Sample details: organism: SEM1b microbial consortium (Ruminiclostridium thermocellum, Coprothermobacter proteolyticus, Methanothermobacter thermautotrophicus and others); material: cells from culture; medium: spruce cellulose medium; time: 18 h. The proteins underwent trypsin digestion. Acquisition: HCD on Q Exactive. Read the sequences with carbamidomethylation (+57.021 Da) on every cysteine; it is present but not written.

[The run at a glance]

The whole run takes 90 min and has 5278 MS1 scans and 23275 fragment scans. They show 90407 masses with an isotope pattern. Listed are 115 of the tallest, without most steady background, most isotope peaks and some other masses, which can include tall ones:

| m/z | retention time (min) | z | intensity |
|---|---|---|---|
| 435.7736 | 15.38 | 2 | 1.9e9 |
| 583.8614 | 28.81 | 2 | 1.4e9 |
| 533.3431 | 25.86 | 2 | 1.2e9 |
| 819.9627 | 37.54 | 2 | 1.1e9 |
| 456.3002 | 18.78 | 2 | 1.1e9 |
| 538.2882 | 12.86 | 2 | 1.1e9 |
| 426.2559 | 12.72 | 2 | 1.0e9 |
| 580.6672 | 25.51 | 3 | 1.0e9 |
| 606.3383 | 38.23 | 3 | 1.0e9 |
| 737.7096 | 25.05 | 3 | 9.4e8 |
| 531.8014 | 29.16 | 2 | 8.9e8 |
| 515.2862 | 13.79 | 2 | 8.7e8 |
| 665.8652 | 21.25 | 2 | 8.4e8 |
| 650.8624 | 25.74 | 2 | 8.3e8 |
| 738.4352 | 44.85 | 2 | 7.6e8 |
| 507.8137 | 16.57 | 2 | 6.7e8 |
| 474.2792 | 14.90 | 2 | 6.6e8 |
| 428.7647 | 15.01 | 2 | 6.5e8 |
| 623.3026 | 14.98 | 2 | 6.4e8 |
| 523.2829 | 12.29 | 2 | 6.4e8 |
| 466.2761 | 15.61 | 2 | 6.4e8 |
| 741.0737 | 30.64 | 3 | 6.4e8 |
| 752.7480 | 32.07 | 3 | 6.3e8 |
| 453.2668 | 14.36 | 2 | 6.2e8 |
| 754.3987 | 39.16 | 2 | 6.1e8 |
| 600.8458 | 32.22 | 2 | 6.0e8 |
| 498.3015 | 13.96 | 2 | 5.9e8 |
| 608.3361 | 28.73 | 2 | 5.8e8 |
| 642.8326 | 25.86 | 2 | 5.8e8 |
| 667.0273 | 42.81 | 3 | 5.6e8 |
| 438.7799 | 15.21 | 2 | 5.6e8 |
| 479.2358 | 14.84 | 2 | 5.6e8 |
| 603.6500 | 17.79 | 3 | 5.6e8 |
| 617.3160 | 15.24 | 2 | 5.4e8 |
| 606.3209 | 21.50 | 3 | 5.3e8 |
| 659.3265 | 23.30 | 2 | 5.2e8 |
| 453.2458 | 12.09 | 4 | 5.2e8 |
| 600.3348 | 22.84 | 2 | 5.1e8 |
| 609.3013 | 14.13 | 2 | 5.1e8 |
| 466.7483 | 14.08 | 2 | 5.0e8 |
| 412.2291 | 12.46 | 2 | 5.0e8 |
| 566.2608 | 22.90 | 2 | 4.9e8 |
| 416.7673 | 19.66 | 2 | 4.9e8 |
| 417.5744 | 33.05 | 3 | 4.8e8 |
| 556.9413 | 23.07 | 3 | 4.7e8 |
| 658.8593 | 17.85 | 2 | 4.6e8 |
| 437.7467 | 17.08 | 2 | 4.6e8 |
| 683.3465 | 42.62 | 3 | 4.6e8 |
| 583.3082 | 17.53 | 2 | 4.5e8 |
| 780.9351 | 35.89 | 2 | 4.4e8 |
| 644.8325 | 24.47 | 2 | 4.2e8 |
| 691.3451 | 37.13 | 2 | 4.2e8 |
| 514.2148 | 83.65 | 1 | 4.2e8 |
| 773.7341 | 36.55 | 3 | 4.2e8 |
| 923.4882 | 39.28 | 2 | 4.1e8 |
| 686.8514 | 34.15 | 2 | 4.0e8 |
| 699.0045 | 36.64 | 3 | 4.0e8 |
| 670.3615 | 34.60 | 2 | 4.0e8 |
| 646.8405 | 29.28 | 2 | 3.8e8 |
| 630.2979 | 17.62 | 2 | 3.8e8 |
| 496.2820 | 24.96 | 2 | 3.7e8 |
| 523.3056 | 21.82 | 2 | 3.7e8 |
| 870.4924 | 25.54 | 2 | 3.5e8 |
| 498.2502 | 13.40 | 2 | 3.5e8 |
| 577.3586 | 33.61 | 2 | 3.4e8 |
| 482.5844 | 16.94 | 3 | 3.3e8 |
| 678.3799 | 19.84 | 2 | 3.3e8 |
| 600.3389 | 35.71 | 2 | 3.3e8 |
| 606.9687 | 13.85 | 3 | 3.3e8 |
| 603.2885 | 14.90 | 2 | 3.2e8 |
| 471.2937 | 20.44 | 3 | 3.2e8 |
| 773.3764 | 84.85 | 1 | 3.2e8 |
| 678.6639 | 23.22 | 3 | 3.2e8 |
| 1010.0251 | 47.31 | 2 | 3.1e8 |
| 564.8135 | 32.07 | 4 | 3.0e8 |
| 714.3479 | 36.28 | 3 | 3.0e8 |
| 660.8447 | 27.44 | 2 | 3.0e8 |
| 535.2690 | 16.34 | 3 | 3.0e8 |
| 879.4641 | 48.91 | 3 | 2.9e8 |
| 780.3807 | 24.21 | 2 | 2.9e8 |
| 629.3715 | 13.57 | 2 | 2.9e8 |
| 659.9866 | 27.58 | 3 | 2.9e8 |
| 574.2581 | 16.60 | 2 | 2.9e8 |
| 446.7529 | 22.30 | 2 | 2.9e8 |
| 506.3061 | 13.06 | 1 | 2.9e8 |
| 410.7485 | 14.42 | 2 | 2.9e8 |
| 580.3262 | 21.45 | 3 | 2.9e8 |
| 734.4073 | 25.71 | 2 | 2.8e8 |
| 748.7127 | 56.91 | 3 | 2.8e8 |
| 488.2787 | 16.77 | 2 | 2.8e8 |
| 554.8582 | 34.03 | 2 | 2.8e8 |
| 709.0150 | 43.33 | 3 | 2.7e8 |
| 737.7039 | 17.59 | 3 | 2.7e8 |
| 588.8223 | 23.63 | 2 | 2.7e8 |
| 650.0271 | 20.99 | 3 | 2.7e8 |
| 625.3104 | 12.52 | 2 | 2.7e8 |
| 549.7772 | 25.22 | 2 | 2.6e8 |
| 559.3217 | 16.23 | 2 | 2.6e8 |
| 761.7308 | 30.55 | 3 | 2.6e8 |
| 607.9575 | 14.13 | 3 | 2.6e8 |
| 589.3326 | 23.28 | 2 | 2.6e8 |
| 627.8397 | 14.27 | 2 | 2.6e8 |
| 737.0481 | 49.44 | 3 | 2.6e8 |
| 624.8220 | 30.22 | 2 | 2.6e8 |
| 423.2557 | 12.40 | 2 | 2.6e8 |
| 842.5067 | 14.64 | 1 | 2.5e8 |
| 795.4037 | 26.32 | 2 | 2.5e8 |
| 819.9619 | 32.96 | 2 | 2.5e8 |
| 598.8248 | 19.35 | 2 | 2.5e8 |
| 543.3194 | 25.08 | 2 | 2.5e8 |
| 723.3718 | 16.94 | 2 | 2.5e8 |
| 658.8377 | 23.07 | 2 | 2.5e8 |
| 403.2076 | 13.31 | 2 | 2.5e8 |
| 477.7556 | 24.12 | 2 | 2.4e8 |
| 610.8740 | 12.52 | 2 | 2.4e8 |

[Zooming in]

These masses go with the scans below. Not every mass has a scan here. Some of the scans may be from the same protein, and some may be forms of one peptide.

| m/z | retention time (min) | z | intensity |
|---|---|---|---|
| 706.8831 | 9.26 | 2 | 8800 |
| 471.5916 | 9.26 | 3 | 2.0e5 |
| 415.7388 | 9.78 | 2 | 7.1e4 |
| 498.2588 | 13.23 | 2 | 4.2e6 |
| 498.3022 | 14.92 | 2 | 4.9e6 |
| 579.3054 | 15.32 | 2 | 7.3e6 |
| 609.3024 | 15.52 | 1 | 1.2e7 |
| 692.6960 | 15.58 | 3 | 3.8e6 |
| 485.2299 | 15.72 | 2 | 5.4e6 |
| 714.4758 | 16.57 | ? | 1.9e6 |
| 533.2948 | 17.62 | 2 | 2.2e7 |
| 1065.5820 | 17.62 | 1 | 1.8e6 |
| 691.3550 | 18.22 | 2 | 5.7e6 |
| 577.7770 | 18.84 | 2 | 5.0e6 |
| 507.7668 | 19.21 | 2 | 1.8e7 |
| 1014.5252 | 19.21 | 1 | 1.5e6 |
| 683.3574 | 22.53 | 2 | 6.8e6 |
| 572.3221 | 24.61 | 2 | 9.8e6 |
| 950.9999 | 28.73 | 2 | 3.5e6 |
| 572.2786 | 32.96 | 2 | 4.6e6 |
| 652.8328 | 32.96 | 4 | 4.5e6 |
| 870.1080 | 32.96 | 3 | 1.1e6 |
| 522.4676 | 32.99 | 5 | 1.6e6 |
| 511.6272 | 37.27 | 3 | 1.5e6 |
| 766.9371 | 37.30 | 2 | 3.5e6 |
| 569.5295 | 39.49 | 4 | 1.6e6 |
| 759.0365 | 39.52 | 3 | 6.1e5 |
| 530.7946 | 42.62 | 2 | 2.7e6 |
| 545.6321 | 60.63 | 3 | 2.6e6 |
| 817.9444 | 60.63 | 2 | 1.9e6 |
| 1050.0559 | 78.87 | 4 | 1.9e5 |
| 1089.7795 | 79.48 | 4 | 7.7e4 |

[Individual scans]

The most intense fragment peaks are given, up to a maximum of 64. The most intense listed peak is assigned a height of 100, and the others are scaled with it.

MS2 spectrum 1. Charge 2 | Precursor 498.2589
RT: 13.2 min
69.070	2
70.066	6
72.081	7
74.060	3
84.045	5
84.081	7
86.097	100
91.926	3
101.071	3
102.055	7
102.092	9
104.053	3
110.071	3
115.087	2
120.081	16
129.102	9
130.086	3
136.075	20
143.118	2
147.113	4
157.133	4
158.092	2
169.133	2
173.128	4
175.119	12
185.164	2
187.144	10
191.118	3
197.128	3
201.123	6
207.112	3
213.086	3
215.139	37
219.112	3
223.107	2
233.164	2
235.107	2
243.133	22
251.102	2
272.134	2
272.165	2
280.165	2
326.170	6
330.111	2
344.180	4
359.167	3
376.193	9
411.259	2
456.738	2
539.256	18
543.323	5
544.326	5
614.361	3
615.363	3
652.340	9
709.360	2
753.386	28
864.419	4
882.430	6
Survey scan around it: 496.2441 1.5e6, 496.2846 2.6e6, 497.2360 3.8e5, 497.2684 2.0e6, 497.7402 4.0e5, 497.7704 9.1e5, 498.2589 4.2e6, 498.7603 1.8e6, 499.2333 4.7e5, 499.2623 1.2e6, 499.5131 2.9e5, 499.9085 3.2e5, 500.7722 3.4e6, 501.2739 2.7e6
Sequences that fit: {"IETLYSNR": 0.99}
Identified fragments: immonium T = 74.06 | immonium E-H2O = 84.05 | immonium L/I = 86.10 | immonium E = 102.06 | immonium Y = 136.08 | y1-NH3 = 158.09 | y1 = 175.12 | a2 = 215.14 | int(YS-CO) = 223.11 | b2 = 243.13 | int(YS) = 251.10 | y2-NH3 = 272.13 | b3-H2O = 326.17 | b3 = 344.18 | y3-NH3 = 359.17 | y3 = 376.19 | y4 = 539.26 | y5 = 652.34 | y6 = 753.39 | y7-H2O = 864.42 | y7 = 882.43

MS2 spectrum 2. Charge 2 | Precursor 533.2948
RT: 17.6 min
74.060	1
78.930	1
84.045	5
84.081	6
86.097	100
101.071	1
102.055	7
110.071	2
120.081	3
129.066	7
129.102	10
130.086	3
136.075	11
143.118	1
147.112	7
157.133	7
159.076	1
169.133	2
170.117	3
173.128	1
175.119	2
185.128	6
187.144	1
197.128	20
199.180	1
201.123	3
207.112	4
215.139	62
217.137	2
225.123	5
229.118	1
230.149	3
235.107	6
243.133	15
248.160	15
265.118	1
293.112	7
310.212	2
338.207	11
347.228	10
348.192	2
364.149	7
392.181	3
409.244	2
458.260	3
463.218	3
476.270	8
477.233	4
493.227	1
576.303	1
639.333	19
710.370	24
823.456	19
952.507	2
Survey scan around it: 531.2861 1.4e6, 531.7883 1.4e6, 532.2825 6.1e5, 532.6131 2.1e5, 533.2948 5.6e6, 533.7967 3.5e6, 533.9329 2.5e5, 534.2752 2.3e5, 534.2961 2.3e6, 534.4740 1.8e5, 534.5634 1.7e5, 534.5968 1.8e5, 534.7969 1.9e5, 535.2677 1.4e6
Sequences that fit: {"EILAYEVTK": 0.99}
Identified fragments: immonium T = 74.06 | immonium E-H2O = 84.05 | immonium K-NH3 = 84.08 | immonium L/I = 86.10 | a1 = 102.06 | y1-H2O = 129.10 | y1-NH3 = 130.09 | immonium Y = 136.08 | y1 = 147.11 | int(LA-CO) = 157.13 | int(VT-CO) = 173.13 | int(LA) = 185.13 | int(VT) = 201.12 | int(AY-CO) = 207.11 | a2 = 215.14 | b2-H2O = 225.12 | int(EV) = 229.12 | y2-H2O = 230.15 | int(AY) = 235.11 | b2 = 243.13 | y2 = 248.16 | int(YE-CO) = 265.12 | int(YE) = 293.11 | b3-H2O = 338.21 | y3 = 347.23 | int(LAY) = 348.19 | int(AYE) = 364.15 | int(YEV) = 392.18 | b4-H2O = 409.24 | y4-H2O = 458.26 | int(AYEV) = 463.22 | y4 = 476.27 | int(LAYE) = 477.23 | int(YEVT) = 493.23 | y5 = 639.33 | y6 = 710.37 | y7 = 823.46

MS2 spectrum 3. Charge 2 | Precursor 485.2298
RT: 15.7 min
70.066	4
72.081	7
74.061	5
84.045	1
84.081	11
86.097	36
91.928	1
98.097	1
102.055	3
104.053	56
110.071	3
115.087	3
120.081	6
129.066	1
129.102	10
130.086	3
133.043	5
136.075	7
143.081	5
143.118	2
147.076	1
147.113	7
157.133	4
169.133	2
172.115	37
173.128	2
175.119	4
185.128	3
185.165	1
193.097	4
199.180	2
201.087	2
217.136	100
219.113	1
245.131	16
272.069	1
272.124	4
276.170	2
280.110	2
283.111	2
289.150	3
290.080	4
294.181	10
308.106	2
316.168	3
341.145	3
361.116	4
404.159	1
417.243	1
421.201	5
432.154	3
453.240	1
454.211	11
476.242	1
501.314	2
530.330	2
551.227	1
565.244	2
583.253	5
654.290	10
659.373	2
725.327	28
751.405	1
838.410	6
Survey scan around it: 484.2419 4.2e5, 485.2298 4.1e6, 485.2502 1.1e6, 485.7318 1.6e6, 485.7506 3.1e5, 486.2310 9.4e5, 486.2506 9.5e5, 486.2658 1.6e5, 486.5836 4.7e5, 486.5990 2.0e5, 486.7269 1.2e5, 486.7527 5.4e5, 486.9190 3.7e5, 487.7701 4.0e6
Sequences that fit: {"MLAAECFK": 0.99}
Identified fragments: immonium E-H2O = 84.05 | immonium K-NH3 = 84.08 | immonium L/I = 86.10 | immonium E = 102.06 | immonium M = 104.05 | int(AA-CO) = 115.09 | immonium F = 120.08 | y1-H2O = 129.10 | y1-NH3 = 130.09 | immonium C(cam) = 133.04 | int(AA) = 143.08 | y1 = 147.11 | int(LA-CO) = 157.13 | int(LA) = 185.13 | int(AE) = 201.09 | a2 = 217.14 | b2 = 245.13 | int(EC-H2O) = 272.07 | int(AAE) = 272.12 | y2-H2O = 276.17 | int(CF-CO) = 280.11 | int(EC) = 290.08 | y2 = 294.18 | int(CF) = 308.11 | b3 = 316.17 | int(AEC) = 361.12 | int(AAEC) = 432.15 | y3 = 454.21 | y4-H2O = 565.24 | y4 = 583.25 | y5 = 654.29 | y6 = 725.33 | y7 = 838.41

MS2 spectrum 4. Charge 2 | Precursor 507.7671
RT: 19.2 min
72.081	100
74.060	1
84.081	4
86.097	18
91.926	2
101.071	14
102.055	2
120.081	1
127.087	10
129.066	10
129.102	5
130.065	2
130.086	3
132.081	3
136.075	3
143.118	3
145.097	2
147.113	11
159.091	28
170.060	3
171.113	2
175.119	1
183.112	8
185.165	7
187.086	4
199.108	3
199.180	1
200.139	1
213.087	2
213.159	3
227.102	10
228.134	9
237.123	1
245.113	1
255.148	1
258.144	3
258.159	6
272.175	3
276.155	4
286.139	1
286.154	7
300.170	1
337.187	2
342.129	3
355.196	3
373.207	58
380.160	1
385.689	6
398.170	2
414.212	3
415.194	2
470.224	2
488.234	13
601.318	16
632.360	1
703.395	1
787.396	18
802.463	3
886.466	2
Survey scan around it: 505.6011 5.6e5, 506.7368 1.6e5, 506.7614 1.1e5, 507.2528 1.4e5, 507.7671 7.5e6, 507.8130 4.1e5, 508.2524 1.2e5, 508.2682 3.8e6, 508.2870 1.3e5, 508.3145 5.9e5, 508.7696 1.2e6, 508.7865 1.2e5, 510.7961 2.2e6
Sequences that fit: {"GAVWLDPEK": 0.99}
Identified fragments: immonium V = 72.08 | immonium K-NH3 = 84.08 | immonium L/I = 86.10 | a2 = 101.07 | immonium E = 102.06 | b2 = 129.07 | y1-H2O = 129.10 | y1-NH3 = 130.09 | int(AV-CO) = 143.12 | y1 = 147.11 | immonium W = 159.09 | int(AV) = 171.11 | int(PE-CO) = 199.11 | a3 = 200.14 | int(DP) = 213.09 | int(PE) = 227.10 | b3 = 228.13 | y2-H2O = 258.14 | int(VW-CO) = 258.16 | int(WL-CO) = 272.18 | y2 = 276.16 | int(VW) = 286.15 | int(WL) = 300.17 | int(DPE) = 342.13 | y3-H2O = 355.20 | y3 = 373.21 | y6-NH3(2+) = 385.69 | b4 = 414.21 | int(WLD) = 415.19 | y4-H2O = 470.22 | y4 = 488.23 | y5 = 601.32 | y6 = 787.40 | y7 = 886.47

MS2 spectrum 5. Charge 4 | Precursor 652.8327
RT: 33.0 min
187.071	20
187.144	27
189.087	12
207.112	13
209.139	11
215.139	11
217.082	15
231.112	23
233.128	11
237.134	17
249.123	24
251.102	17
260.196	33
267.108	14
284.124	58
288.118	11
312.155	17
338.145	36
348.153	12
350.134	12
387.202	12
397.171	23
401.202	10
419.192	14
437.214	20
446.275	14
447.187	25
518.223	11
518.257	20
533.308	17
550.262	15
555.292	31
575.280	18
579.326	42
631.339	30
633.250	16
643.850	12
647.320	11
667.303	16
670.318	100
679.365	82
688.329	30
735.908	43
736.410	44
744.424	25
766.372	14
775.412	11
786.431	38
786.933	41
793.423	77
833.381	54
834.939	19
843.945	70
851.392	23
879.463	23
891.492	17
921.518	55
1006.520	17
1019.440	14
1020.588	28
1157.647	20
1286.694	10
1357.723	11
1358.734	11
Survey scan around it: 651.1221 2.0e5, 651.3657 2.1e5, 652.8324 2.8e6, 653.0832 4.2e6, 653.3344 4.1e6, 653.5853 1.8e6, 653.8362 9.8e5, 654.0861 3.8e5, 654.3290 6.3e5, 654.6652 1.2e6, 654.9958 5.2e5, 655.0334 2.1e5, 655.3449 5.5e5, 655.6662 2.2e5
Sequences that fit: {"EFKPADYADTIAEHVKPYSWLK": 0.99}
Identified fragments: int(AD) = 187.07 | int(TI-CO) = 187.14 | int(DT-CO) = 189.09 | int(HV-CO) = 209.14 | int(TI) = 215.14 | int(DT) = 217.08 | int(HV) = 237.13 | a2 = 249.12 | int(YS) = 251.10 | y2 = 260.20 | int(EH) = 267.11 | int(PAD) = 284.12 | int(ADT) = 288.12 | int(AEH) = 338.15 | int(PYS) = 348.15 | int(ADY) = 350.13 | b3-H2O = 387.20 | int(ADTI) = 401.20 | int(AEHV) = 437.21 | y3 = 446.28 | int(PADY) = 447.19 | int(PADYA) = 518.22 | y4 = 533.31 | int(YSWL) = 550.26 | b5-H2O = 555.29 | y9(2+) = 579.33 | int(PADYAD) = 633.25 | y10(2+) = 643.85 | int(PYSWL) = 647.32 | b6-H2O = 670.32 | y11(2+) = 679.37 | b6 = 688.33 | y12(2+) = 735.91 | y12(2+) M+1 = 736.41 | y6-H2O = 775.41 | y13(2+) = 786.43 | y13(2+) M+1 = 786.93 | y6 = 793.42 | b7-H2O = 833.38 | y14-H2O(2+) = 834.94 | y14(2+) = 843.95 | b7 = 851.39 | y15(2+) = 879.46 | y7 = 921.52 | b9-H2O = 1019.44 | y8 = 1020.59 | y9 = 1157.65 | y10 = 1286.69 | y11 = 1357.72 | y11 M+1 = 1358.73

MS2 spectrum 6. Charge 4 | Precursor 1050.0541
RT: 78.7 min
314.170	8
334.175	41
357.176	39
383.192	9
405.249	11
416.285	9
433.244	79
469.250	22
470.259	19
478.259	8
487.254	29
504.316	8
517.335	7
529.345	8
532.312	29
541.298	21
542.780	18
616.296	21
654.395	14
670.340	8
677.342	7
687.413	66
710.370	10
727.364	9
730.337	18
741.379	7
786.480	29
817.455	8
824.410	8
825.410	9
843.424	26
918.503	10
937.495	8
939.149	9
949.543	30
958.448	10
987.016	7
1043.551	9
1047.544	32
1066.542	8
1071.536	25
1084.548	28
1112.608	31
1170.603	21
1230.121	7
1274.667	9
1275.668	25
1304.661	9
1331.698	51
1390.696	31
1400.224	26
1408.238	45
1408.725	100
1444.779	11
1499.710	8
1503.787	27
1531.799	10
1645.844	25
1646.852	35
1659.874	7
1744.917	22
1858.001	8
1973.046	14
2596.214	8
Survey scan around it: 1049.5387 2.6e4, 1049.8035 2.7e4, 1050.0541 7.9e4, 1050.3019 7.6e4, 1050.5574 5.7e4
Sequences that fit: {"NIELAEATLELAIPIFEEN[+0.9840]IDLVNSLGNIETYHTGLVK": 0.75, "NIELAEATLELAIPIFEENIDLVNSLGNIETYHTGLVK with an M+1 precursor": 0.15}
The 1 Da shift has two readings: isotope or deamidation.
Identified fragments (top candidate): int(ELA) = 314.17 | b3 = 357.18 | y4 = 416.29 | b4 = 470.26 | int(PIFE) = 487.25 | y5 = 517.34 | b5 = 541.30 | int(PIFEE) = 616.30 | y6 = 654.40 | b6 = 670.34 | b7 = 741.38 | y7 = 817.46 | b8-H2O = 824.41 | b8-NH3 = 825.41 | y8 = 918.50 | b9-H2O = 937.50 | y18(2+) = 987.02 | y19(2+) = 1043.55 | y9 = 1047.54 | b10-H2O = 1066.54 | b10 = 1084.55 | y22(2+) = 1230.12 | y11 = 1274.67 | y12 = 1331.70 | y25-NH3(2+) = 1400.22 | y25(2+) = 1408.73 | y13 = 1444.78 | y14 = 1531.80 | y15 = 1645.84 | y15 M+1 = 1646.85 | y16 = 1744.92 | y17 = 1858.00 | y18 = 1973.05

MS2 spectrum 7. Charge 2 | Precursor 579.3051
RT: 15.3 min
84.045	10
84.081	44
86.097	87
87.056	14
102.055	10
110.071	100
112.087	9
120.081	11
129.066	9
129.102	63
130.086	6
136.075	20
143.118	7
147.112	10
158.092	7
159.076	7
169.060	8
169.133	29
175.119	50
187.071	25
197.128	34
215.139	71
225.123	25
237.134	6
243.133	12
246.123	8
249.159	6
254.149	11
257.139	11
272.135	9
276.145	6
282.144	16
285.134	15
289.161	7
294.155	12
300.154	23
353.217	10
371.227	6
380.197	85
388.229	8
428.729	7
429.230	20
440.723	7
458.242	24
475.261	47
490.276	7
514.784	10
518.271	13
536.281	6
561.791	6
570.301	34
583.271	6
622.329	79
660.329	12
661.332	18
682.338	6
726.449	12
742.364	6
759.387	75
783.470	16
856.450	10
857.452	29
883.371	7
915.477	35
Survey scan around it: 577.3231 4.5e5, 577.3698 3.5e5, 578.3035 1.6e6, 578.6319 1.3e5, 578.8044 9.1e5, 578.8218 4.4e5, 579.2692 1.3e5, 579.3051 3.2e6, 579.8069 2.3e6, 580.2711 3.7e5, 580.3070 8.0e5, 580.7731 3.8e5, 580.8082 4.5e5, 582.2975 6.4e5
Sequences that fit: {"EIGVHFSVNR": 0.99}
Identified fragments: immonium E-H2O = 84.05 | immonium L/I = 86.10 | immonium N = 87.06 | a1 = 102.06 | immonium H = 110.07 | immonium R-NH3 = 112.09 | immonium F = 120.08 | y1-NH3 = 158.09 | y1 = 175.12 | a2 = 215.14 | b2-H2O = 225.12 | int(VH) = 237.13 | b2 = 243.13 | int(HF-CO) = 257.14 | y2-NH3 = 272.14 | b3-H2O = 282.14 | int(HF) = 285.13 | y2 = 289.16 | int(GVH) = 294.16 | b3 = 300.15 | y6(2+) = 380.20 | y3 = 388.23 | y8(2+) = 458.24 | y4 = 475.26 | y9(2+) = 514.78 | b5-H2O = 518.27 | b5 = 536.28 | precursor-H2O(2+) = 570.30 | y5 = 622.33 | y6-NH3 = 742.36 | y6 = 759.39 | y8 = 915.48

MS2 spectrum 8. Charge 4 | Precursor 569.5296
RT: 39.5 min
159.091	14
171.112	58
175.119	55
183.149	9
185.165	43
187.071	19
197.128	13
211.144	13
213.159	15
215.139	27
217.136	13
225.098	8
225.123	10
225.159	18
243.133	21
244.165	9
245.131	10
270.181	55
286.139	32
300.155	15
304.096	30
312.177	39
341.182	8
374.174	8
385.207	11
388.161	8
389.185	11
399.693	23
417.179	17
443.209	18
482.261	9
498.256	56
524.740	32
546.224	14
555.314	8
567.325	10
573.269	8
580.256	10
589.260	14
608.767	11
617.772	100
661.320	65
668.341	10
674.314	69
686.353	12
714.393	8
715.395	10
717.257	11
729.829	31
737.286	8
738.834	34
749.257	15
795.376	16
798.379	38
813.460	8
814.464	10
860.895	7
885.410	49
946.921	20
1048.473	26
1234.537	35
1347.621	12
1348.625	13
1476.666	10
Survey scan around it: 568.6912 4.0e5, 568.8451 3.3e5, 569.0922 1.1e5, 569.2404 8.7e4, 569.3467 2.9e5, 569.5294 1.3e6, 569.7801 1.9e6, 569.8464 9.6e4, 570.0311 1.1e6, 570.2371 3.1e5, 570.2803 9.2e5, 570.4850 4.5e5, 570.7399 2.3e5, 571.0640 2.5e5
Sequences that fit: {"GLVIGDMLELGEYSHYWHR": 0.99}
Identified fragments: immonium W = 159.09 | b2 = 171.11 | y1 = 175.12 | int(LV-CO) = 185.17 | int(GE) = 187.07 | int(LV) = 213.16 | int(LE-CO) = 215.14 | int(ML-CO) = 217.14 | int(SH) = 225.10 | int(LE-H2O) = 225.12 | int(LE) = 243.13 | int(ML) = 245.13 | b3 = 270.18 | int(IGD) = 286.14 | int(ELG) = 300.16 | int(GDM) = 304.10 | y2 = 312.18 | int(MLE) = 374.17 | int(VIGD) = 385.21 | int(YSH) = 388.16 | y5(2+) = 399.69 | int(IGDM) = 417.18 | y6(2+) = 443.21 | y3 = 498.26 | y7(2+) = 524.74 | b6 = 555.31 | y8-H2O(2+) = 580.26 | y8(2+) = 589.26 | y9-H2O(2+) = 608.77 | y9(2+) = 617.77 | y4 = 661.32 | b7-H2O = 668.34 | y10(2+) = 674.31 | b7 = 686.35 | y11-H2O(2+) = 729.83 | y11(2+) = 738.83 | y12(2+) = 795.38 | y5 = 798.38 | y13(2+) = 860.90 | y6 = 885.41 | y15(2+) = 946.92 | y7 = 1048.47 | y9 = 1234.54 | y10 = 1347.62 | y10 M+1 = 1348.63 | y11 = 1476.67

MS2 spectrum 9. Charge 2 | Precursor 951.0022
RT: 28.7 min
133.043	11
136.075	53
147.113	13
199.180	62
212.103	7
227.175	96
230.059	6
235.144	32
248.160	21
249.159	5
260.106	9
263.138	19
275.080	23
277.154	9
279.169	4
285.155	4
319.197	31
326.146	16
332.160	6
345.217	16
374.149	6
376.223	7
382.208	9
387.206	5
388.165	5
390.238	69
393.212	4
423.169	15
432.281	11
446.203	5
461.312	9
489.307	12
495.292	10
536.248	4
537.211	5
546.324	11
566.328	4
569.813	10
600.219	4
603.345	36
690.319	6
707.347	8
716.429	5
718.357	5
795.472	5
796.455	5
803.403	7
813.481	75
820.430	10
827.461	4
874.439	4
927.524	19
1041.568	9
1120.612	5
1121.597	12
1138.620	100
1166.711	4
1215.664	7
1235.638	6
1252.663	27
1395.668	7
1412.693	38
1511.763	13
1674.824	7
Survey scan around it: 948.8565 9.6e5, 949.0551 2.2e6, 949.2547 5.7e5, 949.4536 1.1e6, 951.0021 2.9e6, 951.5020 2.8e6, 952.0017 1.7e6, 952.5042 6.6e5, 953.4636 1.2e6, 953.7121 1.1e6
Sequences that fit: unassigned

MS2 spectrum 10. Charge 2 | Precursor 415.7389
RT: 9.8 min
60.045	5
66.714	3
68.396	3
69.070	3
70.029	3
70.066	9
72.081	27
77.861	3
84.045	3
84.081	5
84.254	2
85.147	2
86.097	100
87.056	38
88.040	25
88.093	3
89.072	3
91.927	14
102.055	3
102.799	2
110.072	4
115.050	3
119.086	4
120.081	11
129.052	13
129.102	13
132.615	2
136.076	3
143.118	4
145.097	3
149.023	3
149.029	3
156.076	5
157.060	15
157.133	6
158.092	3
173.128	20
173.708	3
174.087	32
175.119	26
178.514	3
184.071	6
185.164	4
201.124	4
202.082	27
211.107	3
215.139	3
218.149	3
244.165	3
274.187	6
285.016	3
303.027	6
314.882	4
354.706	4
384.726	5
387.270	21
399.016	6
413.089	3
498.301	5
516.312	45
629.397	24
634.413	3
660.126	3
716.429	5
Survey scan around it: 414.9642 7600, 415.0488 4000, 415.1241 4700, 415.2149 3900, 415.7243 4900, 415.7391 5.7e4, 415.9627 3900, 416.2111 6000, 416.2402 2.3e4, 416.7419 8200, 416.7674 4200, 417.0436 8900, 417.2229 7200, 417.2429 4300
Sequences that fit: {"NSLELVR": 0.98}
Identified fragments: immonium S = 60.05 | immonium V = 72.08 | immonium E-H2O = 84.05 | immonium L/I = 86.10 | a1 = 87.06 | immonium E = 102.06 | y1-NH3 = 158.09 | int(SL-CO) = 173.13 | a2 = 174.09 | y1 = 175.12 | b2-H2O = 184.07 | int(SL) = 201.12 | b2 = 202.08 | y2 = 274.19 | y3 = 387.27 | y4-H2O = 498.30 | y4 = 516.31 | y5 = 629.40 | y6 = 716.43

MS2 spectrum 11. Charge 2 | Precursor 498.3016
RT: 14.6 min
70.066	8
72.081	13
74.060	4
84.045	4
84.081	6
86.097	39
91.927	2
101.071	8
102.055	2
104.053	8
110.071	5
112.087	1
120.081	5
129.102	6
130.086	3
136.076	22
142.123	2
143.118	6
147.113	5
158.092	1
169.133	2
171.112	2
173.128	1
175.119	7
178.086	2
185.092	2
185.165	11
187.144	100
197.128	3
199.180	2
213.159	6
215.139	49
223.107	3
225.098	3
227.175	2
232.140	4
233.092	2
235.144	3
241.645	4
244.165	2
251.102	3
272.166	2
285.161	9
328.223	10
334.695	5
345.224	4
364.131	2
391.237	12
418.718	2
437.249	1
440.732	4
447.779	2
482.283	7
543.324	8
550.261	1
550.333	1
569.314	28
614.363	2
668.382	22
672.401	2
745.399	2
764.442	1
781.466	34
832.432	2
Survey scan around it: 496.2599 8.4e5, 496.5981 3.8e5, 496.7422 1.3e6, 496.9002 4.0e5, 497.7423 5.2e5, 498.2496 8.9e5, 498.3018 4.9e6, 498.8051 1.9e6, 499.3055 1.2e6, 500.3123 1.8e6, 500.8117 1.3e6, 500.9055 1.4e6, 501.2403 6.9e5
Sequences that fit: {"TILVSHLGR": 0.90}
Identified fragments: immonium V = 72.08 | a1 = 74.06 | immonium L/I = 86.10 | immonium H = 110.07 | immonium R-NH3 = 112.09 | int(LG-CO) = 143.12 | y1-NH3 = 158.09 | int(LG) = 171.11 | y1 = 175.12 | int(LV-CO) = 185.17 | a2 = 187.14 | b2-H2O = 197.13 | int(IL-CO) = 199.18 | int(LV) = 213.16 | b2 = 215.14 | int(SH) = 225.10 | int(IL) = 227.18 | y2 = 232.14 | y4(2+) = 241.65 | y5(2+) = 285.16 | b3 = 328.22 | y6(2+) = 334.70 | y3 = 345.22 | y7(2+) = 391.24 | int(LVSH) = 437.25 | y8(2+) = 447.78 | y4 = 482.28 | y5 = 569.31 | y6 = 668.38 | y7-NH3 = 764.44 | y7 = 781.47

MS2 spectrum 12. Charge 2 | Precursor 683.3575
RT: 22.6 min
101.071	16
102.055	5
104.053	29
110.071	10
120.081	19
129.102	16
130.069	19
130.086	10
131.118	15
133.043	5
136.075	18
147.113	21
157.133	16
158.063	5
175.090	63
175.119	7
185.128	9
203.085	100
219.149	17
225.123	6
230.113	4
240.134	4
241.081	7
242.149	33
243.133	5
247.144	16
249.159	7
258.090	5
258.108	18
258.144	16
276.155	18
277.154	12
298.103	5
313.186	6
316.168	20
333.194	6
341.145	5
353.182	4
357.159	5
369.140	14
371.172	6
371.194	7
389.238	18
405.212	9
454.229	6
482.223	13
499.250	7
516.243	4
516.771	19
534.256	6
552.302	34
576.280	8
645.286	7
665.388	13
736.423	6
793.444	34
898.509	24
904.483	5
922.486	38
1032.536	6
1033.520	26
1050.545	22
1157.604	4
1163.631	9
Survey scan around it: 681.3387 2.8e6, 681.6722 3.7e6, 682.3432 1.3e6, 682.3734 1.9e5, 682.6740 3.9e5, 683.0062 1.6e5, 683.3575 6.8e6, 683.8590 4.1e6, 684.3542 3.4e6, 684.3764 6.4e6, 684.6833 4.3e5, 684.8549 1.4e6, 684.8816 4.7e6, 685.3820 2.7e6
Sequences that fit: {"MAIQEGAIYLEK": 0.99}
Identified fragments: immonium Q = 101.07 | immonium E = 102.06 | immonium M = 104.05 | y1-H2O = 129.10 | y1-NH3 = 130.09 | immonium Y = 136.08 | y1 = 147.11 | int(AI-CO) = 157.13 | a2 = 175.09 | int(AI) = 185.13 | b2 = 203.09 | int(LE-H2O) = 225.12 | int(QE-CO) = 230.11 | int(IQ) = 242.15 | int(LE) = 243.13 | int(IY-CO) = 249.16 | int(QE) = 258.11 | y2-H2O = 258.14 | y2 = 276.16 | int(IY) = 277.15 | int(AIQ) = 313.19 | b3 = 316.17 | int(IQE-H2O) = 353.18 | int(IQE) = 371.19 | y3 = 389.24 | int(GAIY) = 405.21 | y9-H2O(2+) = 516.77 | y4 = 552.30 | y5 = 665.39 | y6 = 736.42 | y7 = 793.44 | y8-H2O = 904.48 | y8 = 922.49 | y9-H2O = 1032.54 | y9-NH3 = 1033.52 | y9 = 1050.55 | y10 = 1163.63

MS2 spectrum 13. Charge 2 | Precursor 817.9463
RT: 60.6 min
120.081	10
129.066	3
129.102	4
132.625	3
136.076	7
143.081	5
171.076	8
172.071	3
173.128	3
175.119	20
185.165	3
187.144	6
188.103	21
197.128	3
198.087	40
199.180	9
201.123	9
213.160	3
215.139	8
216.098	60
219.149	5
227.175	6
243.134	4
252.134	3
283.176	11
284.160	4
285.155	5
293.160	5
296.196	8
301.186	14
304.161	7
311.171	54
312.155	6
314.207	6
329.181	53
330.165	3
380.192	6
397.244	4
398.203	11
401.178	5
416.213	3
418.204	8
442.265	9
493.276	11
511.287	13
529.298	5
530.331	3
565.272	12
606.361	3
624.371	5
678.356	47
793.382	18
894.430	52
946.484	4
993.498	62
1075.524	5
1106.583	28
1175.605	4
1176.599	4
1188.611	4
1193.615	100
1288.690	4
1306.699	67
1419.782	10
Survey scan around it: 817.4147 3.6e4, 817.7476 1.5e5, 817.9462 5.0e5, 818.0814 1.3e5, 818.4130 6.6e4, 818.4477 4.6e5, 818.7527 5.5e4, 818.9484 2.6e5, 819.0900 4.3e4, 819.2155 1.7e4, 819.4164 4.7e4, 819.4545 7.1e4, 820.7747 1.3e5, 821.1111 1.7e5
Sequences that fit: {"NTIISLVTDLFNER": 0.90}
Identified fragments: immonium F = 120.08 | int(IS-CO) = 173.13 | y1 = 175.12 | int(LV-CO) = 185.17 | int(TI-CO) = 187.14 | a2 = 188.10 | int(TI-H2O) = 197.13 | b2-H2O = 198.09 | int(II-CO) = 199.18 | int(IS) = 201.12 | int(LV) = 213.16 | int(TI) = 215.14 | b2 = 216.10 | int(II) = 227.18 | int(IIS-H2O) = 296.20 | a3 = 301.19 | y2 = 304.16 | b3-H2O = 311.17 | b3-NH3 = 312.16 | int(IIS) = 314.21 | b3 = 329.18 | int(TDL) = 330.17 | y3-NH3 = 401.18 | y3 = 418.20 | b4 = 442.27 | b5-H2O = 511.29 | b5 = 529.30 | y4 = 565.27 | b6-H2O = 624.37 | y5 = 678.36 | y6 = 793.38 | y7 = 894.43 | y8 = 993.50 | y9 = 1106.58 | y10-H2O = 1175.61 | y10-H2O M+1 = 1176.60 | y10 = 1193.62 | y11-H2O = 1288.69 | y11 = 1306.70 | y12 = 1419.78

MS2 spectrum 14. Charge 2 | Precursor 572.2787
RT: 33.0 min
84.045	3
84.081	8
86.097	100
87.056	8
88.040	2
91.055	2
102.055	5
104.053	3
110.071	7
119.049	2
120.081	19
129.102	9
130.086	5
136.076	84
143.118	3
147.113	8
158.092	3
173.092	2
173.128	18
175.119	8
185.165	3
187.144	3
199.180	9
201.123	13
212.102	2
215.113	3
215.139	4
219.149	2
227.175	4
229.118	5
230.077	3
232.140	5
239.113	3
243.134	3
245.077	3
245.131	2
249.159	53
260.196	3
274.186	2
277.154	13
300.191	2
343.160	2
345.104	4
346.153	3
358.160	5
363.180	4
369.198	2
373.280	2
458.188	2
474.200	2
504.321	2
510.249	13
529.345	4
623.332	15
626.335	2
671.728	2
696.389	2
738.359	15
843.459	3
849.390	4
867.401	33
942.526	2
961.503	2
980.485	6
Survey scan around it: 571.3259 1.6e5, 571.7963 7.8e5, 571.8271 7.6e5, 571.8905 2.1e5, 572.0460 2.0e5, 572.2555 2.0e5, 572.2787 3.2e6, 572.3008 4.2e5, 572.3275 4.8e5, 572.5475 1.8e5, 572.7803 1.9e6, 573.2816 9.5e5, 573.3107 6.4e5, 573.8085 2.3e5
Sequences that fit: {"YLEDIFMGR": 0.99}
Identified fragments: immonium E-H2O = 84.05 | immonium L/I = 86.10 | immonium D = 88.04 | immonium E = 102.06 | immonium M = 104.05 | immonium F = 120.08 | immonium Y = 136.08 | y1-NH3 = 158.09 | y1 = 175.12 | y2-NH3 = 215.11 | int(LE-CO) = 215.14 | int(DI) = 229.12 | y2 = 232.14 | int(LE) = 243.13 | int(ED) = 245.08 | a2 = 249.16 | b2 = 277.15 | y3-NH3 = 346.15 | int(LED) = 358.16 | y3 = 363.18 | y4 = 510.25 | y5 = 623.33 | y6 = 738.36 | y7-H2O = 849.39 | y7 = 867.40 | y8 = 980.49
Looks chimeric with: SLVFFTTSLK, 2+, precursor 571.83. Ions: y1 = 147.11 | b2 = 201.12 | y2 = 260.20 | b3 = 300.19 | y6 = 696.39 | y7 = 843.46 | y8 = 942.53

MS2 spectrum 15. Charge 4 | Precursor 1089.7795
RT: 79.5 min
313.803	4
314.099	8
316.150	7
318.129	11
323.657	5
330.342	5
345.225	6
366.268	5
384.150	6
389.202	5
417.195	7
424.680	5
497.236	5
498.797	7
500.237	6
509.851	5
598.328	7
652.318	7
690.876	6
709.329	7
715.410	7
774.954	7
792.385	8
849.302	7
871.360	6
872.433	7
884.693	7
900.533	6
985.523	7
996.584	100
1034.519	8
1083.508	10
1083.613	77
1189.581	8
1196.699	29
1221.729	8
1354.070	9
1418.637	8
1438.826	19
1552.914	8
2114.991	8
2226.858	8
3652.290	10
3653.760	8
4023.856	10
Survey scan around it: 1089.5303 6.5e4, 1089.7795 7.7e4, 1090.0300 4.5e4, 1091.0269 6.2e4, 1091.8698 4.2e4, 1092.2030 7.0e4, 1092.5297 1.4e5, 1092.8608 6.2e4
Sequences that fit: no reliable match

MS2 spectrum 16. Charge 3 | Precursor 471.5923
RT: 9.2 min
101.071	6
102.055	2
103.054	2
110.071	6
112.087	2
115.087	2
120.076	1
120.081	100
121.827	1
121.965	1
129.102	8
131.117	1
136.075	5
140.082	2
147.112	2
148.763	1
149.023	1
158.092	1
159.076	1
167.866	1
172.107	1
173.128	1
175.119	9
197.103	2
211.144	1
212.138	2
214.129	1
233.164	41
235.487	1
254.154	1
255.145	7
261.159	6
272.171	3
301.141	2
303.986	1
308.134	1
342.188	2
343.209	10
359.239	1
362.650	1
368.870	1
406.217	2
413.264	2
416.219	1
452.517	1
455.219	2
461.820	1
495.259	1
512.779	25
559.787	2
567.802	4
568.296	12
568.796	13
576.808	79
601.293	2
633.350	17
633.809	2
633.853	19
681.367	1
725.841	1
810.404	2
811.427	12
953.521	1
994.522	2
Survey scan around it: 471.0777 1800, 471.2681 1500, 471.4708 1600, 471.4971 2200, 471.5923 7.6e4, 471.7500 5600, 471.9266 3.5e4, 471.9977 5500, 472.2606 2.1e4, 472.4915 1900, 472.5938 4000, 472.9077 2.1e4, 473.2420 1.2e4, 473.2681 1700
Sequences that fit: {"FLQGRPIEEAPR": 0.99}
Identified fragments: immonium Q = 101.07 | immonium E = 102.06 | immonium R-NH3 = 112.09 | immonium F = 120.08 | y1-NH3 = 158.09 | y3(2+) = 172.11 | y1 = 175.12 | int(PI) = 211.14 | int(GR) = 214.13 | a2 = 233.16 | y2-NH3 = 255.15 | b2 = 261.16 | y2 = 272.17 | y9(3+) = 342.19 | y3 = 343.21 | y7(2+) = 406.22 | y4-NH3 = 455.22 | y9(2+) = 512.78 | y10-H2O(2+) = 567.80 | y10-NH3(2+) = 568.30 | y10-NH3(2+) M+1 = 568.80 | y10(2+) = 576.81 | y5 = 601.29 | y11(2+) = 633.35 | y11(2+) M+1 = 633.85 | y7 = 811.43

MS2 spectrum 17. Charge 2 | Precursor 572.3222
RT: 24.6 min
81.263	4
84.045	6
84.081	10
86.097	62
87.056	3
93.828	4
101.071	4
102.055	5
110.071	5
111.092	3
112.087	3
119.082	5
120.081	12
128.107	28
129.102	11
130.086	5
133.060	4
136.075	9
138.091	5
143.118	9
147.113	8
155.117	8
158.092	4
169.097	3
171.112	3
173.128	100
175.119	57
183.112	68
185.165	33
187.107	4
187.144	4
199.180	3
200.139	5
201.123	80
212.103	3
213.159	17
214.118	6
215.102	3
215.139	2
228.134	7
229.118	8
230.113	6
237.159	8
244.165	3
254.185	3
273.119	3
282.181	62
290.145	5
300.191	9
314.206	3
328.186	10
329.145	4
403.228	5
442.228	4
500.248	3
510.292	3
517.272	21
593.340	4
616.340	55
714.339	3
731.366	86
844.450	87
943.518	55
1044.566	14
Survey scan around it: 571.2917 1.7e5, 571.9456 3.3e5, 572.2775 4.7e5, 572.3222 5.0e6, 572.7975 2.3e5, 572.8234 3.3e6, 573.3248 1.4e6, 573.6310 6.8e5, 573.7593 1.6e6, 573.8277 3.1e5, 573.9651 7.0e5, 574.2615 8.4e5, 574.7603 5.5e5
Sequences that fit: {"VTVIDINVDR": 0.99}
Identified fragments: immonium L/I = 86.10 | immonium N = 87.06 | immonium R-NH3 = 112.09 | y1-NH3 = 158.09 | a2 = 173.13 | y1 = 175.12 | b2-H2O = 183.11 | int(VI-CO) = 185.17 | int(VD-CO) = 187.11 | int(IN-CO) = 200.14 | b2 = 201.12 | int(VI) = 213.16 | int(NV) = 214.12 | int(VD) = 215.10 | int(IN) = 228.13 | int(ID) = 229.12 | y2-NH3 = 273.12 | b3-H2O = 282.18 | y2 = 290.15 | b3 = 300.19 | int(TVI) = 314.21 | int(VID) = 328.19 | int(NVD) = 329.15 | int(DINV) = 442.23 | b5-H2O = 510.29 | y5 = 616.34 | y6-NH3 = 714.34 | y6 = 731.37 | y7 = 844.45 | y8 = 943.52 | y9 = 1044.57

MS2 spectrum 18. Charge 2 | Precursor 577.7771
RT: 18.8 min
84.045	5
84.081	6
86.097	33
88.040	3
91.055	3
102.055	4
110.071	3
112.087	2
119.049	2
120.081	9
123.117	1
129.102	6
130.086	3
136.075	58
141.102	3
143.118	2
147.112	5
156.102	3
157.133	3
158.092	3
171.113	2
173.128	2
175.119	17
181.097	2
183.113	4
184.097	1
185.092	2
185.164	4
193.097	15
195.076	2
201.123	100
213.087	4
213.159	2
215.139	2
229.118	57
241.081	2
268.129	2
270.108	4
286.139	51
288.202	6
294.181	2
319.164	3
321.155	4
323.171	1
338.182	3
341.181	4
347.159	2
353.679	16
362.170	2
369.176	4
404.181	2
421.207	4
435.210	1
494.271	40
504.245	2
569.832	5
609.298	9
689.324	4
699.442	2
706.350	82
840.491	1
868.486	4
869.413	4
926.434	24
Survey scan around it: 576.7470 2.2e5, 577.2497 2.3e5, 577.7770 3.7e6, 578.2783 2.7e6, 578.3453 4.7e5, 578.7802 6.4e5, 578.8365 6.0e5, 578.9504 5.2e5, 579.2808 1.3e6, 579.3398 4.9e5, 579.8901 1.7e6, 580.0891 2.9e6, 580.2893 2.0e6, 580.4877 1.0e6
Sequences that fit: {"DLGYPDGVYR": 0.99}
Identified fragments: immonium L/I = 86.10 | a1 = 88.04 | immonium R-NH3 = 112.09 | immonium Y = 136.08 | int(LG-CO) = 143.12 | y1-NH3 = 158.09 | int(LG) = 171.11 | y1 = 175.12 | int(PD-CO) = 185.09 | a2 = 201.12 | int(PD) = 213.09 | b2 = 229.12 | b3-H2O = 268.13 | int(PDG) = 270.11 | b3 = 286.14 | y2-NH3 = 321.16 | y2 = 338.18 | y6(2+) = 353.68 | int(PDGV) = 369.18 | y7(2+) = 435.21 | y4 = 494.27 | y5 = 609.30 | y6-NH3 = 689.32 | y6 = 706.35 | y7 = 869.41 | y8 = 926.43

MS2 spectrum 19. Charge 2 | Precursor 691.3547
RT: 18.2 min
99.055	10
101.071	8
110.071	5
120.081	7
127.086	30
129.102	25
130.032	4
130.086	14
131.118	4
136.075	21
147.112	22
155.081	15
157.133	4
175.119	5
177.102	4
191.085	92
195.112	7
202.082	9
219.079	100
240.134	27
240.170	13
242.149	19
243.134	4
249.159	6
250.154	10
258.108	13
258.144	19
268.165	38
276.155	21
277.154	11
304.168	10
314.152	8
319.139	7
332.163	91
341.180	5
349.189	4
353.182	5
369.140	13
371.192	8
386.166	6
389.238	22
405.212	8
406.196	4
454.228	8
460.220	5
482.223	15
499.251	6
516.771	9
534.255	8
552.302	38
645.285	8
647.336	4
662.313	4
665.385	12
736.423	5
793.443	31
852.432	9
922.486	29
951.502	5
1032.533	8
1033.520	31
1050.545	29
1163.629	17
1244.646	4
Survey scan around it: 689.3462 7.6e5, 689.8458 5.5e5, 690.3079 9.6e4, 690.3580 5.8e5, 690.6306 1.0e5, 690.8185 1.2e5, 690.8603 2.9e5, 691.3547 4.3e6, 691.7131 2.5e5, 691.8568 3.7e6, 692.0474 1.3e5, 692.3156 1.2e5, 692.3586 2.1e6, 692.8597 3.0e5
Compared with scan 12, the neutral mass is about 15.99 Da heavier. Shared peaks include that scan's y3, y4, y5, y6, y7, y8, y9 and y10. Shifted by that mass: that scan's b2 to 219.08, b3 to 332.16.
Sequences that fit: {"M[+15.9949]AIQEGAIYLEK": 0.99}
Identified fragments: immonium Q = 101.07 | y1-H2O = 129.10 | y1-NH3 = 130.09 | immonium Y = 136.08 | y1 = 147.11 | b2-CH4SO = 155.08 | a2 = 191.09 | b2 = 219.08 | int(IQ) = 242.15 | int(LE) = 243.13 | int(IY-CO) = 249.16 | int(QE) = 258.11 | y2-H2O = 258.14 | b3-CH4SO = 268.17 | y2 = 276.16 | int(IY) = 277.15 | a3 = 304.17 | b3-H2O = 314.15 | b3 = 332.16 | int(IQE-H2O) = 353.18 | int(IQE) = 371.19 | int(QEGA) = 386.17 | y3 = 389.24 | int(GAIY) = 405.21 | int(YLE) = 406.20 | b4 = 460.22 | y9-H2O(2+) = 516.77 | y4 = 552.30 | y5 = 665.39 | y6 = 736.42 | y7 = 793.44 | y8 = 922.49 | y9-H2O = 1032.53 | y9-NH3 = 1033.52 | y9 = 1050.55 | y10 = 1163.63

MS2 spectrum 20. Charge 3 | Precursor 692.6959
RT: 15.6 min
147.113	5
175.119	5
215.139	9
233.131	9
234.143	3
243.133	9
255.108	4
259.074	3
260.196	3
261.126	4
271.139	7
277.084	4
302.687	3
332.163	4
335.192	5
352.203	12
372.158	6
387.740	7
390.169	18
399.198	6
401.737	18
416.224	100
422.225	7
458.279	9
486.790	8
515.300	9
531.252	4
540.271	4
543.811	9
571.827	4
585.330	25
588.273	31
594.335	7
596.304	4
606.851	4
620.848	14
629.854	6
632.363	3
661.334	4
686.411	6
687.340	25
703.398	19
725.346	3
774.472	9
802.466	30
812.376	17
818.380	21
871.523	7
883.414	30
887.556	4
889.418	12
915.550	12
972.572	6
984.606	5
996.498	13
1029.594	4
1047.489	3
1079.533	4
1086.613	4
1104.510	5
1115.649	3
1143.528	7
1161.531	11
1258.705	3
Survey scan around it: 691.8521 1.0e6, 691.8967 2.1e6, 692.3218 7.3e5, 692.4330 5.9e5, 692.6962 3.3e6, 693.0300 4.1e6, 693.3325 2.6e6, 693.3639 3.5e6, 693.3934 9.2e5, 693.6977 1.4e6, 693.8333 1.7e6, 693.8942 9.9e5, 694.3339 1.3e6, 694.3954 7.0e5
Sequences that fit: {"AGHRPIAVLGGGTAMVGDPSGR": 0.99}
Identified fragments: y1 = 175.12 | b7(2+) = 352.20 | y4-NH3 = 399.20 | b8(2+) = 401.74 | y4 = 416.22 | b4 = 422.23 | b9(2+) = 458.28 | b10(2+) = 486.79 | b11(2+) = 515.30 | y5 = 531.25 | b12(2+) = 543.81 | b13-H2O(2+) = 585.33 | y6 = 588.27 | b13(2+) = 594.34 | b14-H2O(2+) = 620.85 | b14(2+) = 629.85 | b6 = 632.36 | y7 = 687.34 | b7 = 703.40 | a8 = 774.47 | b8 = 802.47 | y8 = 818.38 | a9 = 887.56 | y9 = 889.42 | b9 = 915.55 | b10 = 972.57 | b11 = 1029.59 | y11 = 1047.49 | b12 = 1086.61 | y12 = 1104.51 | y13-H2O = 1143.53 | y13 = 1161.53 | b14 = 1258.71
Looks chimeric with: AAQMLGKPIESLK, 2+, precursor 693.39. Ions: y1 = 147.11 | y2 = 260.20 | b3 = 271.14 | y6 = 686.41 | y8 = 871.52 | y9 = 984.61 | y10 = 1115.65

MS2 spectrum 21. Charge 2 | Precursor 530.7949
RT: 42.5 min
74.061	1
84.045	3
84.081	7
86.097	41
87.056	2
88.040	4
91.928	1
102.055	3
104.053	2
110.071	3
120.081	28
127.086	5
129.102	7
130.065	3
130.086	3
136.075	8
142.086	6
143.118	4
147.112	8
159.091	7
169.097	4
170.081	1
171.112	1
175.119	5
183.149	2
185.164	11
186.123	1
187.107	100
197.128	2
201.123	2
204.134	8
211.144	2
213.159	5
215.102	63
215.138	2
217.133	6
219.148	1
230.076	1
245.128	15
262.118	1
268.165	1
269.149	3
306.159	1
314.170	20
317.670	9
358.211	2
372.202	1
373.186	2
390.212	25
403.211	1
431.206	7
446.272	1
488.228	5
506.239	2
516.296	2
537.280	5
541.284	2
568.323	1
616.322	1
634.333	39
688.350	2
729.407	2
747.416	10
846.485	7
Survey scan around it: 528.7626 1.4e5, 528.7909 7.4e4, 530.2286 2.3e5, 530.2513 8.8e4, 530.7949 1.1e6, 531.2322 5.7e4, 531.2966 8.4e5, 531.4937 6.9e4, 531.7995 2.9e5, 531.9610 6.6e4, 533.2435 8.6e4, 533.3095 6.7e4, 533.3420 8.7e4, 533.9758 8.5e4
Sequences that fit: {"DVVLPFWGK": 0.99}
Identified fragments: immonium K-NH3 = 84.08 | immonium L/I = 86.10 | a1 = 88.04 | immonium F = 120.08 | y1-H2O = 129.10 | y1-NH3 = 130.09 | y1 = 147.11 | immonium W = 159.09 | int(LP-CO) = 183.15 | int(VL-CO) = 185.16 | y2-H2O = 186.12 | a2 = 187.11 | y2 = 204.13 | int(LP) = 211.14 | int(VL) = 213.16 | b2 = 215.10 | int(PF-CO) = 217.13 | int(PF) = 245.13 | b3 = 314.17 | y5(2+) = 317.67 | int(LPF) = 358.21 | y3-H2O = 372.20 | y3-NH3 = 373.19 | y3 = 390.21 | int(PFW) = 431.21 | int(PFWG) = 488.23 | y4 = 537.28 | y5 = 634.33 | y6 = 747.42 | y7 = 846.49

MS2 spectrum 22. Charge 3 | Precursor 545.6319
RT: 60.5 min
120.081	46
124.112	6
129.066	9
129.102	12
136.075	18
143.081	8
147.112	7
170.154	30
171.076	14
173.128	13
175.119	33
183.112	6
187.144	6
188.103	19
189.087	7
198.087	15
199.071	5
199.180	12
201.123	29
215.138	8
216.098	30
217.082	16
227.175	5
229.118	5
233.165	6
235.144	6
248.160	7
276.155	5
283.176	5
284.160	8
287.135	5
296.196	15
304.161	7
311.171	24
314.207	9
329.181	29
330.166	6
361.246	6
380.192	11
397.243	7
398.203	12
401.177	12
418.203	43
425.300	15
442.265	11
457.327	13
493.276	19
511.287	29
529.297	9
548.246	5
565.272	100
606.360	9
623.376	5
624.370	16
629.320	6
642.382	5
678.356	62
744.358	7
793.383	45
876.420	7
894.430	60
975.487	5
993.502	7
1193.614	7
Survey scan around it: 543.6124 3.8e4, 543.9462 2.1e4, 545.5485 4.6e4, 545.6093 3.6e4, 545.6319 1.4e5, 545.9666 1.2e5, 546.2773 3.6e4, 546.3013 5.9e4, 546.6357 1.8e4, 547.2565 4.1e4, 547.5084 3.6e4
The same neutral mass as scan 13, in a different charge state and at about the same time. Shared peaks include that scan's y2, y3, y4, y5, y6, y7, y8 and y10.
Sequences that fit: {"NTIISLVTDLFNER": 0.99}
Identified fragments: immonium F = 120.08 | int(IS-CO) = 173.13 | y1 = 175.12 | int(IS-H2O) = 183.11 | int(TI-CO) = 187.14 | a2 = 188.10 | int(TD-CO) = 189.09 | b2-H2O = 198.09 | b2-NH3 = 199.07 | int(II-CO) = 199.18 | int(IS) = 201.12 | int(TI) = 215.14 | b2 = 216.10 | int(TD) = 217.08 | int(II) = 227.18 | int(DL) = 229.12 | y2-NH3 = 287.14 | int(IIS-H2O) = 296.20 | y2 = 304.16 | b3-H2O = 311.17 | int(IIS) = 314.21 | b3 = 329.18 | int(TDL) = 330.17 | y3-NH3 = 401.18 | y3 = 418.20 | b4 = 442.27 | b5-H2O = 511.29 | b5 = 529.30 | y4-NH3 = 548.25 | y4 = 565.27 | b6-H2O = 624.37 | b6 = 642.38 | y5 = 678.36 | y6 = 793.38 | y7-H2O = 876.42 | y7 = 894.43 | y8-H2O = 975.49 | y8 = 993.50 | y10 = 1193.61

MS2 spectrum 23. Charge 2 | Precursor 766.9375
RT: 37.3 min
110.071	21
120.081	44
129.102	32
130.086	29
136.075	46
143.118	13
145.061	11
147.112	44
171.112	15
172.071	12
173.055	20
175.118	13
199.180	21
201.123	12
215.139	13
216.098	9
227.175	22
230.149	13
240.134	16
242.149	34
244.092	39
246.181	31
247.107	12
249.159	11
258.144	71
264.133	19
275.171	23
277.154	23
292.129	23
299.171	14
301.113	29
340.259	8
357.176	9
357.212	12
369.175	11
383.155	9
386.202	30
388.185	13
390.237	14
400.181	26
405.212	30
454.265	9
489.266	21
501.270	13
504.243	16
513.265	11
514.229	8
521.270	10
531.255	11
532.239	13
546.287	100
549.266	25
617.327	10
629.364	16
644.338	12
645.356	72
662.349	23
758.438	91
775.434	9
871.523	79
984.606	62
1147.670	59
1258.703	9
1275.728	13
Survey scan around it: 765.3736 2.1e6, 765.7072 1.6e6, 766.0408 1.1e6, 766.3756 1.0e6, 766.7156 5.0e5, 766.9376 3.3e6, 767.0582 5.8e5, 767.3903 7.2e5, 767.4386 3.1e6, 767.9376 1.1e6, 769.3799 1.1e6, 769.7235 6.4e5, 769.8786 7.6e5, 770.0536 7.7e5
Sequences that fit: {"SGIQYLILVGNEVK": 0.99}
Identified fragments: y1-H2O = 129.10 | y1-NH3 = 130.09 | immonium Y = 136.08 | int(GI-CO) = 143.12 | b2 = 145.06 | y1 = 147.11 | int(GI) = 171.11 | int(GN) = 172.07 | int(LI-CO) = 199.18 | int(NE-CO) = 216.10 | int(LI) = 227.18 | a3 = 230.15 | b3-H2O = 240.13 | int(IQ) = 242.15 | int(NE) = 244.09 | y2 = 246.18 | int(YL-CO) = 249.16 | b3 = 258.14 | int(QY-CO) = 264.13 | int(YL) = 277.15 | int(QY) = 292.13 | int(GIQ) = 299.17 | int(GNE) = 301.11 | int(LIL) = 340.26 | y3-H2O = 357.21 | b4-NH3 = 369.18 | b4 = 386.20 | int(YLI) = 390.24 | int(VGNE) = 400.18 | int(IQY) = 405.21 | y4 = 489.27 | a5 = 521.27 | b5-H2O = 531.26 | b5-NH3 = 532.24 | y5 = 546.29 | b5 = 549.27 | y11-H2O(2+) = 629.36 | b6-H2O = 644.34 | y6 = 645.36 | b6 = 662.35 | y7 = 758.44 | b7 = 775.43 | y8 = 871.52 | y9 = 984.61 | y10 = 1147.67 | y11-NH3 = 1258.70 | y11 = 1275.73

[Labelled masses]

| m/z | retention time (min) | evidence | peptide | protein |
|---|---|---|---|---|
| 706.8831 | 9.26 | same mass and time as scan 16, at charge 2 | FLQGRPIEEAPR | mvhA |
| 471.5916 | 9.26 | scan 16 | FLQGRPIEEAPR | mvhA |
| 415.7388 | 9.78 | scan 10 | NSLELVR | a variant or close relative of mvhA |
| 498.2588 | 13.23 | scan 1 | IETLYSNR | ald |
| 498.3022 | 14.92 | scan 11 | TILVSHLGR | pgk |
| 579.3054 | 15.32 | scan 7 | EIGVHFSVNR | tyrS |
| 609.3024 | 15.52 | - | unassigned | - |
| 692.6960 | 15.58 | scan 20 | AGHRPIAVLGGGTAMVGDPSGR | tyrS |
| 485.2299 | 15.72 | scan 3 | MLAAECFK | tyrS |
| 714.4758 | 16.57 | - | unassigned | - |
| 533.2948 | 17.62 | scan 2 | EILAYEVTK | tyrS |
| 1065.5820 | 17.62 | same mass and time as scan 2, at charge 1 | EILAYEVTK | tyrS |
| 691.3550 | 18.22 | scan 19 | M[+15.9949]AIQEGAIYLEK | ald |
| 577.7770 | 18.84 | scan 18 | DLGYPDGVYR | mvhA |
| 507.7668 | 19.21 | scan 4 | GAVWLDPEK | tyrS |
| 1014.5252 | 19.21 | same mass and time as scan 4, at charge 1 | GAVWLDPEK | tyrS |
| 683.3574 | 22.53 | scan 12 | MAIQEGAIYLEK | ald |
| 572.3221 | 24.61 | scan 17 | VTVIDINVDR | ald |
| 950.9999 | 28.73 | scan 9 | unassigned | - |
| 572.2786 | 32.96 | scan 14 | YLEDIFMGR | ald |
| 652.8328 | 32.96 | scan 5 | EFKPADYADTIAEHVKPYSWLK | mvhA |
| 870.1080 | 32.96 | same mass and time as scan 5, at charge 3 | EFKPADYADTIAEHVKPYSWLK | mvhA |
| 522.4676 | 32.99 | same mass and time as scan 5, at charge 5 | EFKPADYADTIAEHVKPYSWLK | mvhA |
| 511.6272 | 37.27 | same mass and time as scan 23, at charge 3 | SGIQYLILVGNEVK | MurF, putative (B5Y8C3) |
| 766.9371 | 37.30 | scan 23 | SGIQYLILVGNEVK | MurF, putative (B5Y8C3) |
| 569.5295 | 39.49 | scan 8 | GLVIGDMLELGEYSHYWHR | MurF, putative (B5Y8C3) |
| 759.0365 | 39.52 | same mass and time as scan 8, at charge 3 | GLVIGDMLELGEYSHYWHR | MurF, putative (B5Y8C3) |
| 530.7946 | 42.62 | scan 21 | DVVLPFWGK | MurF, putative (B5Y8C3) |
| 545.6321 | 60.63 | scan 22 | NTIISLVTDLFNER | MurF, putative (B5Y8C3) |
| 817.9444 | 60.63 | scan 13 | NTIISLVTDLFNER | MurF, putative (B5Y8C3) |
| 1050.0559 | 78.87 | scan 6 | NIELAEATLELAIPIFEEN[+0.9840]IDLVNSLGNIETYHTGLVK (uncertain) | a variant or close relative of mvhA |
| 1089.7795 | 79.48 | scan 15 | unassigned | - |

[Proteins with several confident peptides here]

- Scans 1, 12, 14, 17 and 19: 4 peptides of Alanine dehydrogenase (ald, F4LWA8, Tepidanaerobacter acetatoxydans). These scans cover residues 140-151, 194-203 and 206-222 of its 374 residues.
- Scans 2, 3, 4, 7 and 20: 5 peptides of Tyrosine--tRNA ligase (tyrS, L7VLL2, Thermoclostridium stercorarium). These scans cover residues 63-84, 138-155, 236-244 and 293-301 of its 410 residues.
- Scans 5, 6, 10, 16 and 18: 5 peptides of F420-non-reducing hydrogenase subunit A (mvhA, Q50783, Methanothermobacter thermautotrophicus) or of its close relatives.
- Scans 8, 13, 21, 22 and 23: 4 peptides of MurF, putative (COPRO5265_0672, B5Y8C3, Coprothermobacter proteolyticus). These scans cover residues 130-143, 257-265, 340-358 and 367-380 of its 440 residues.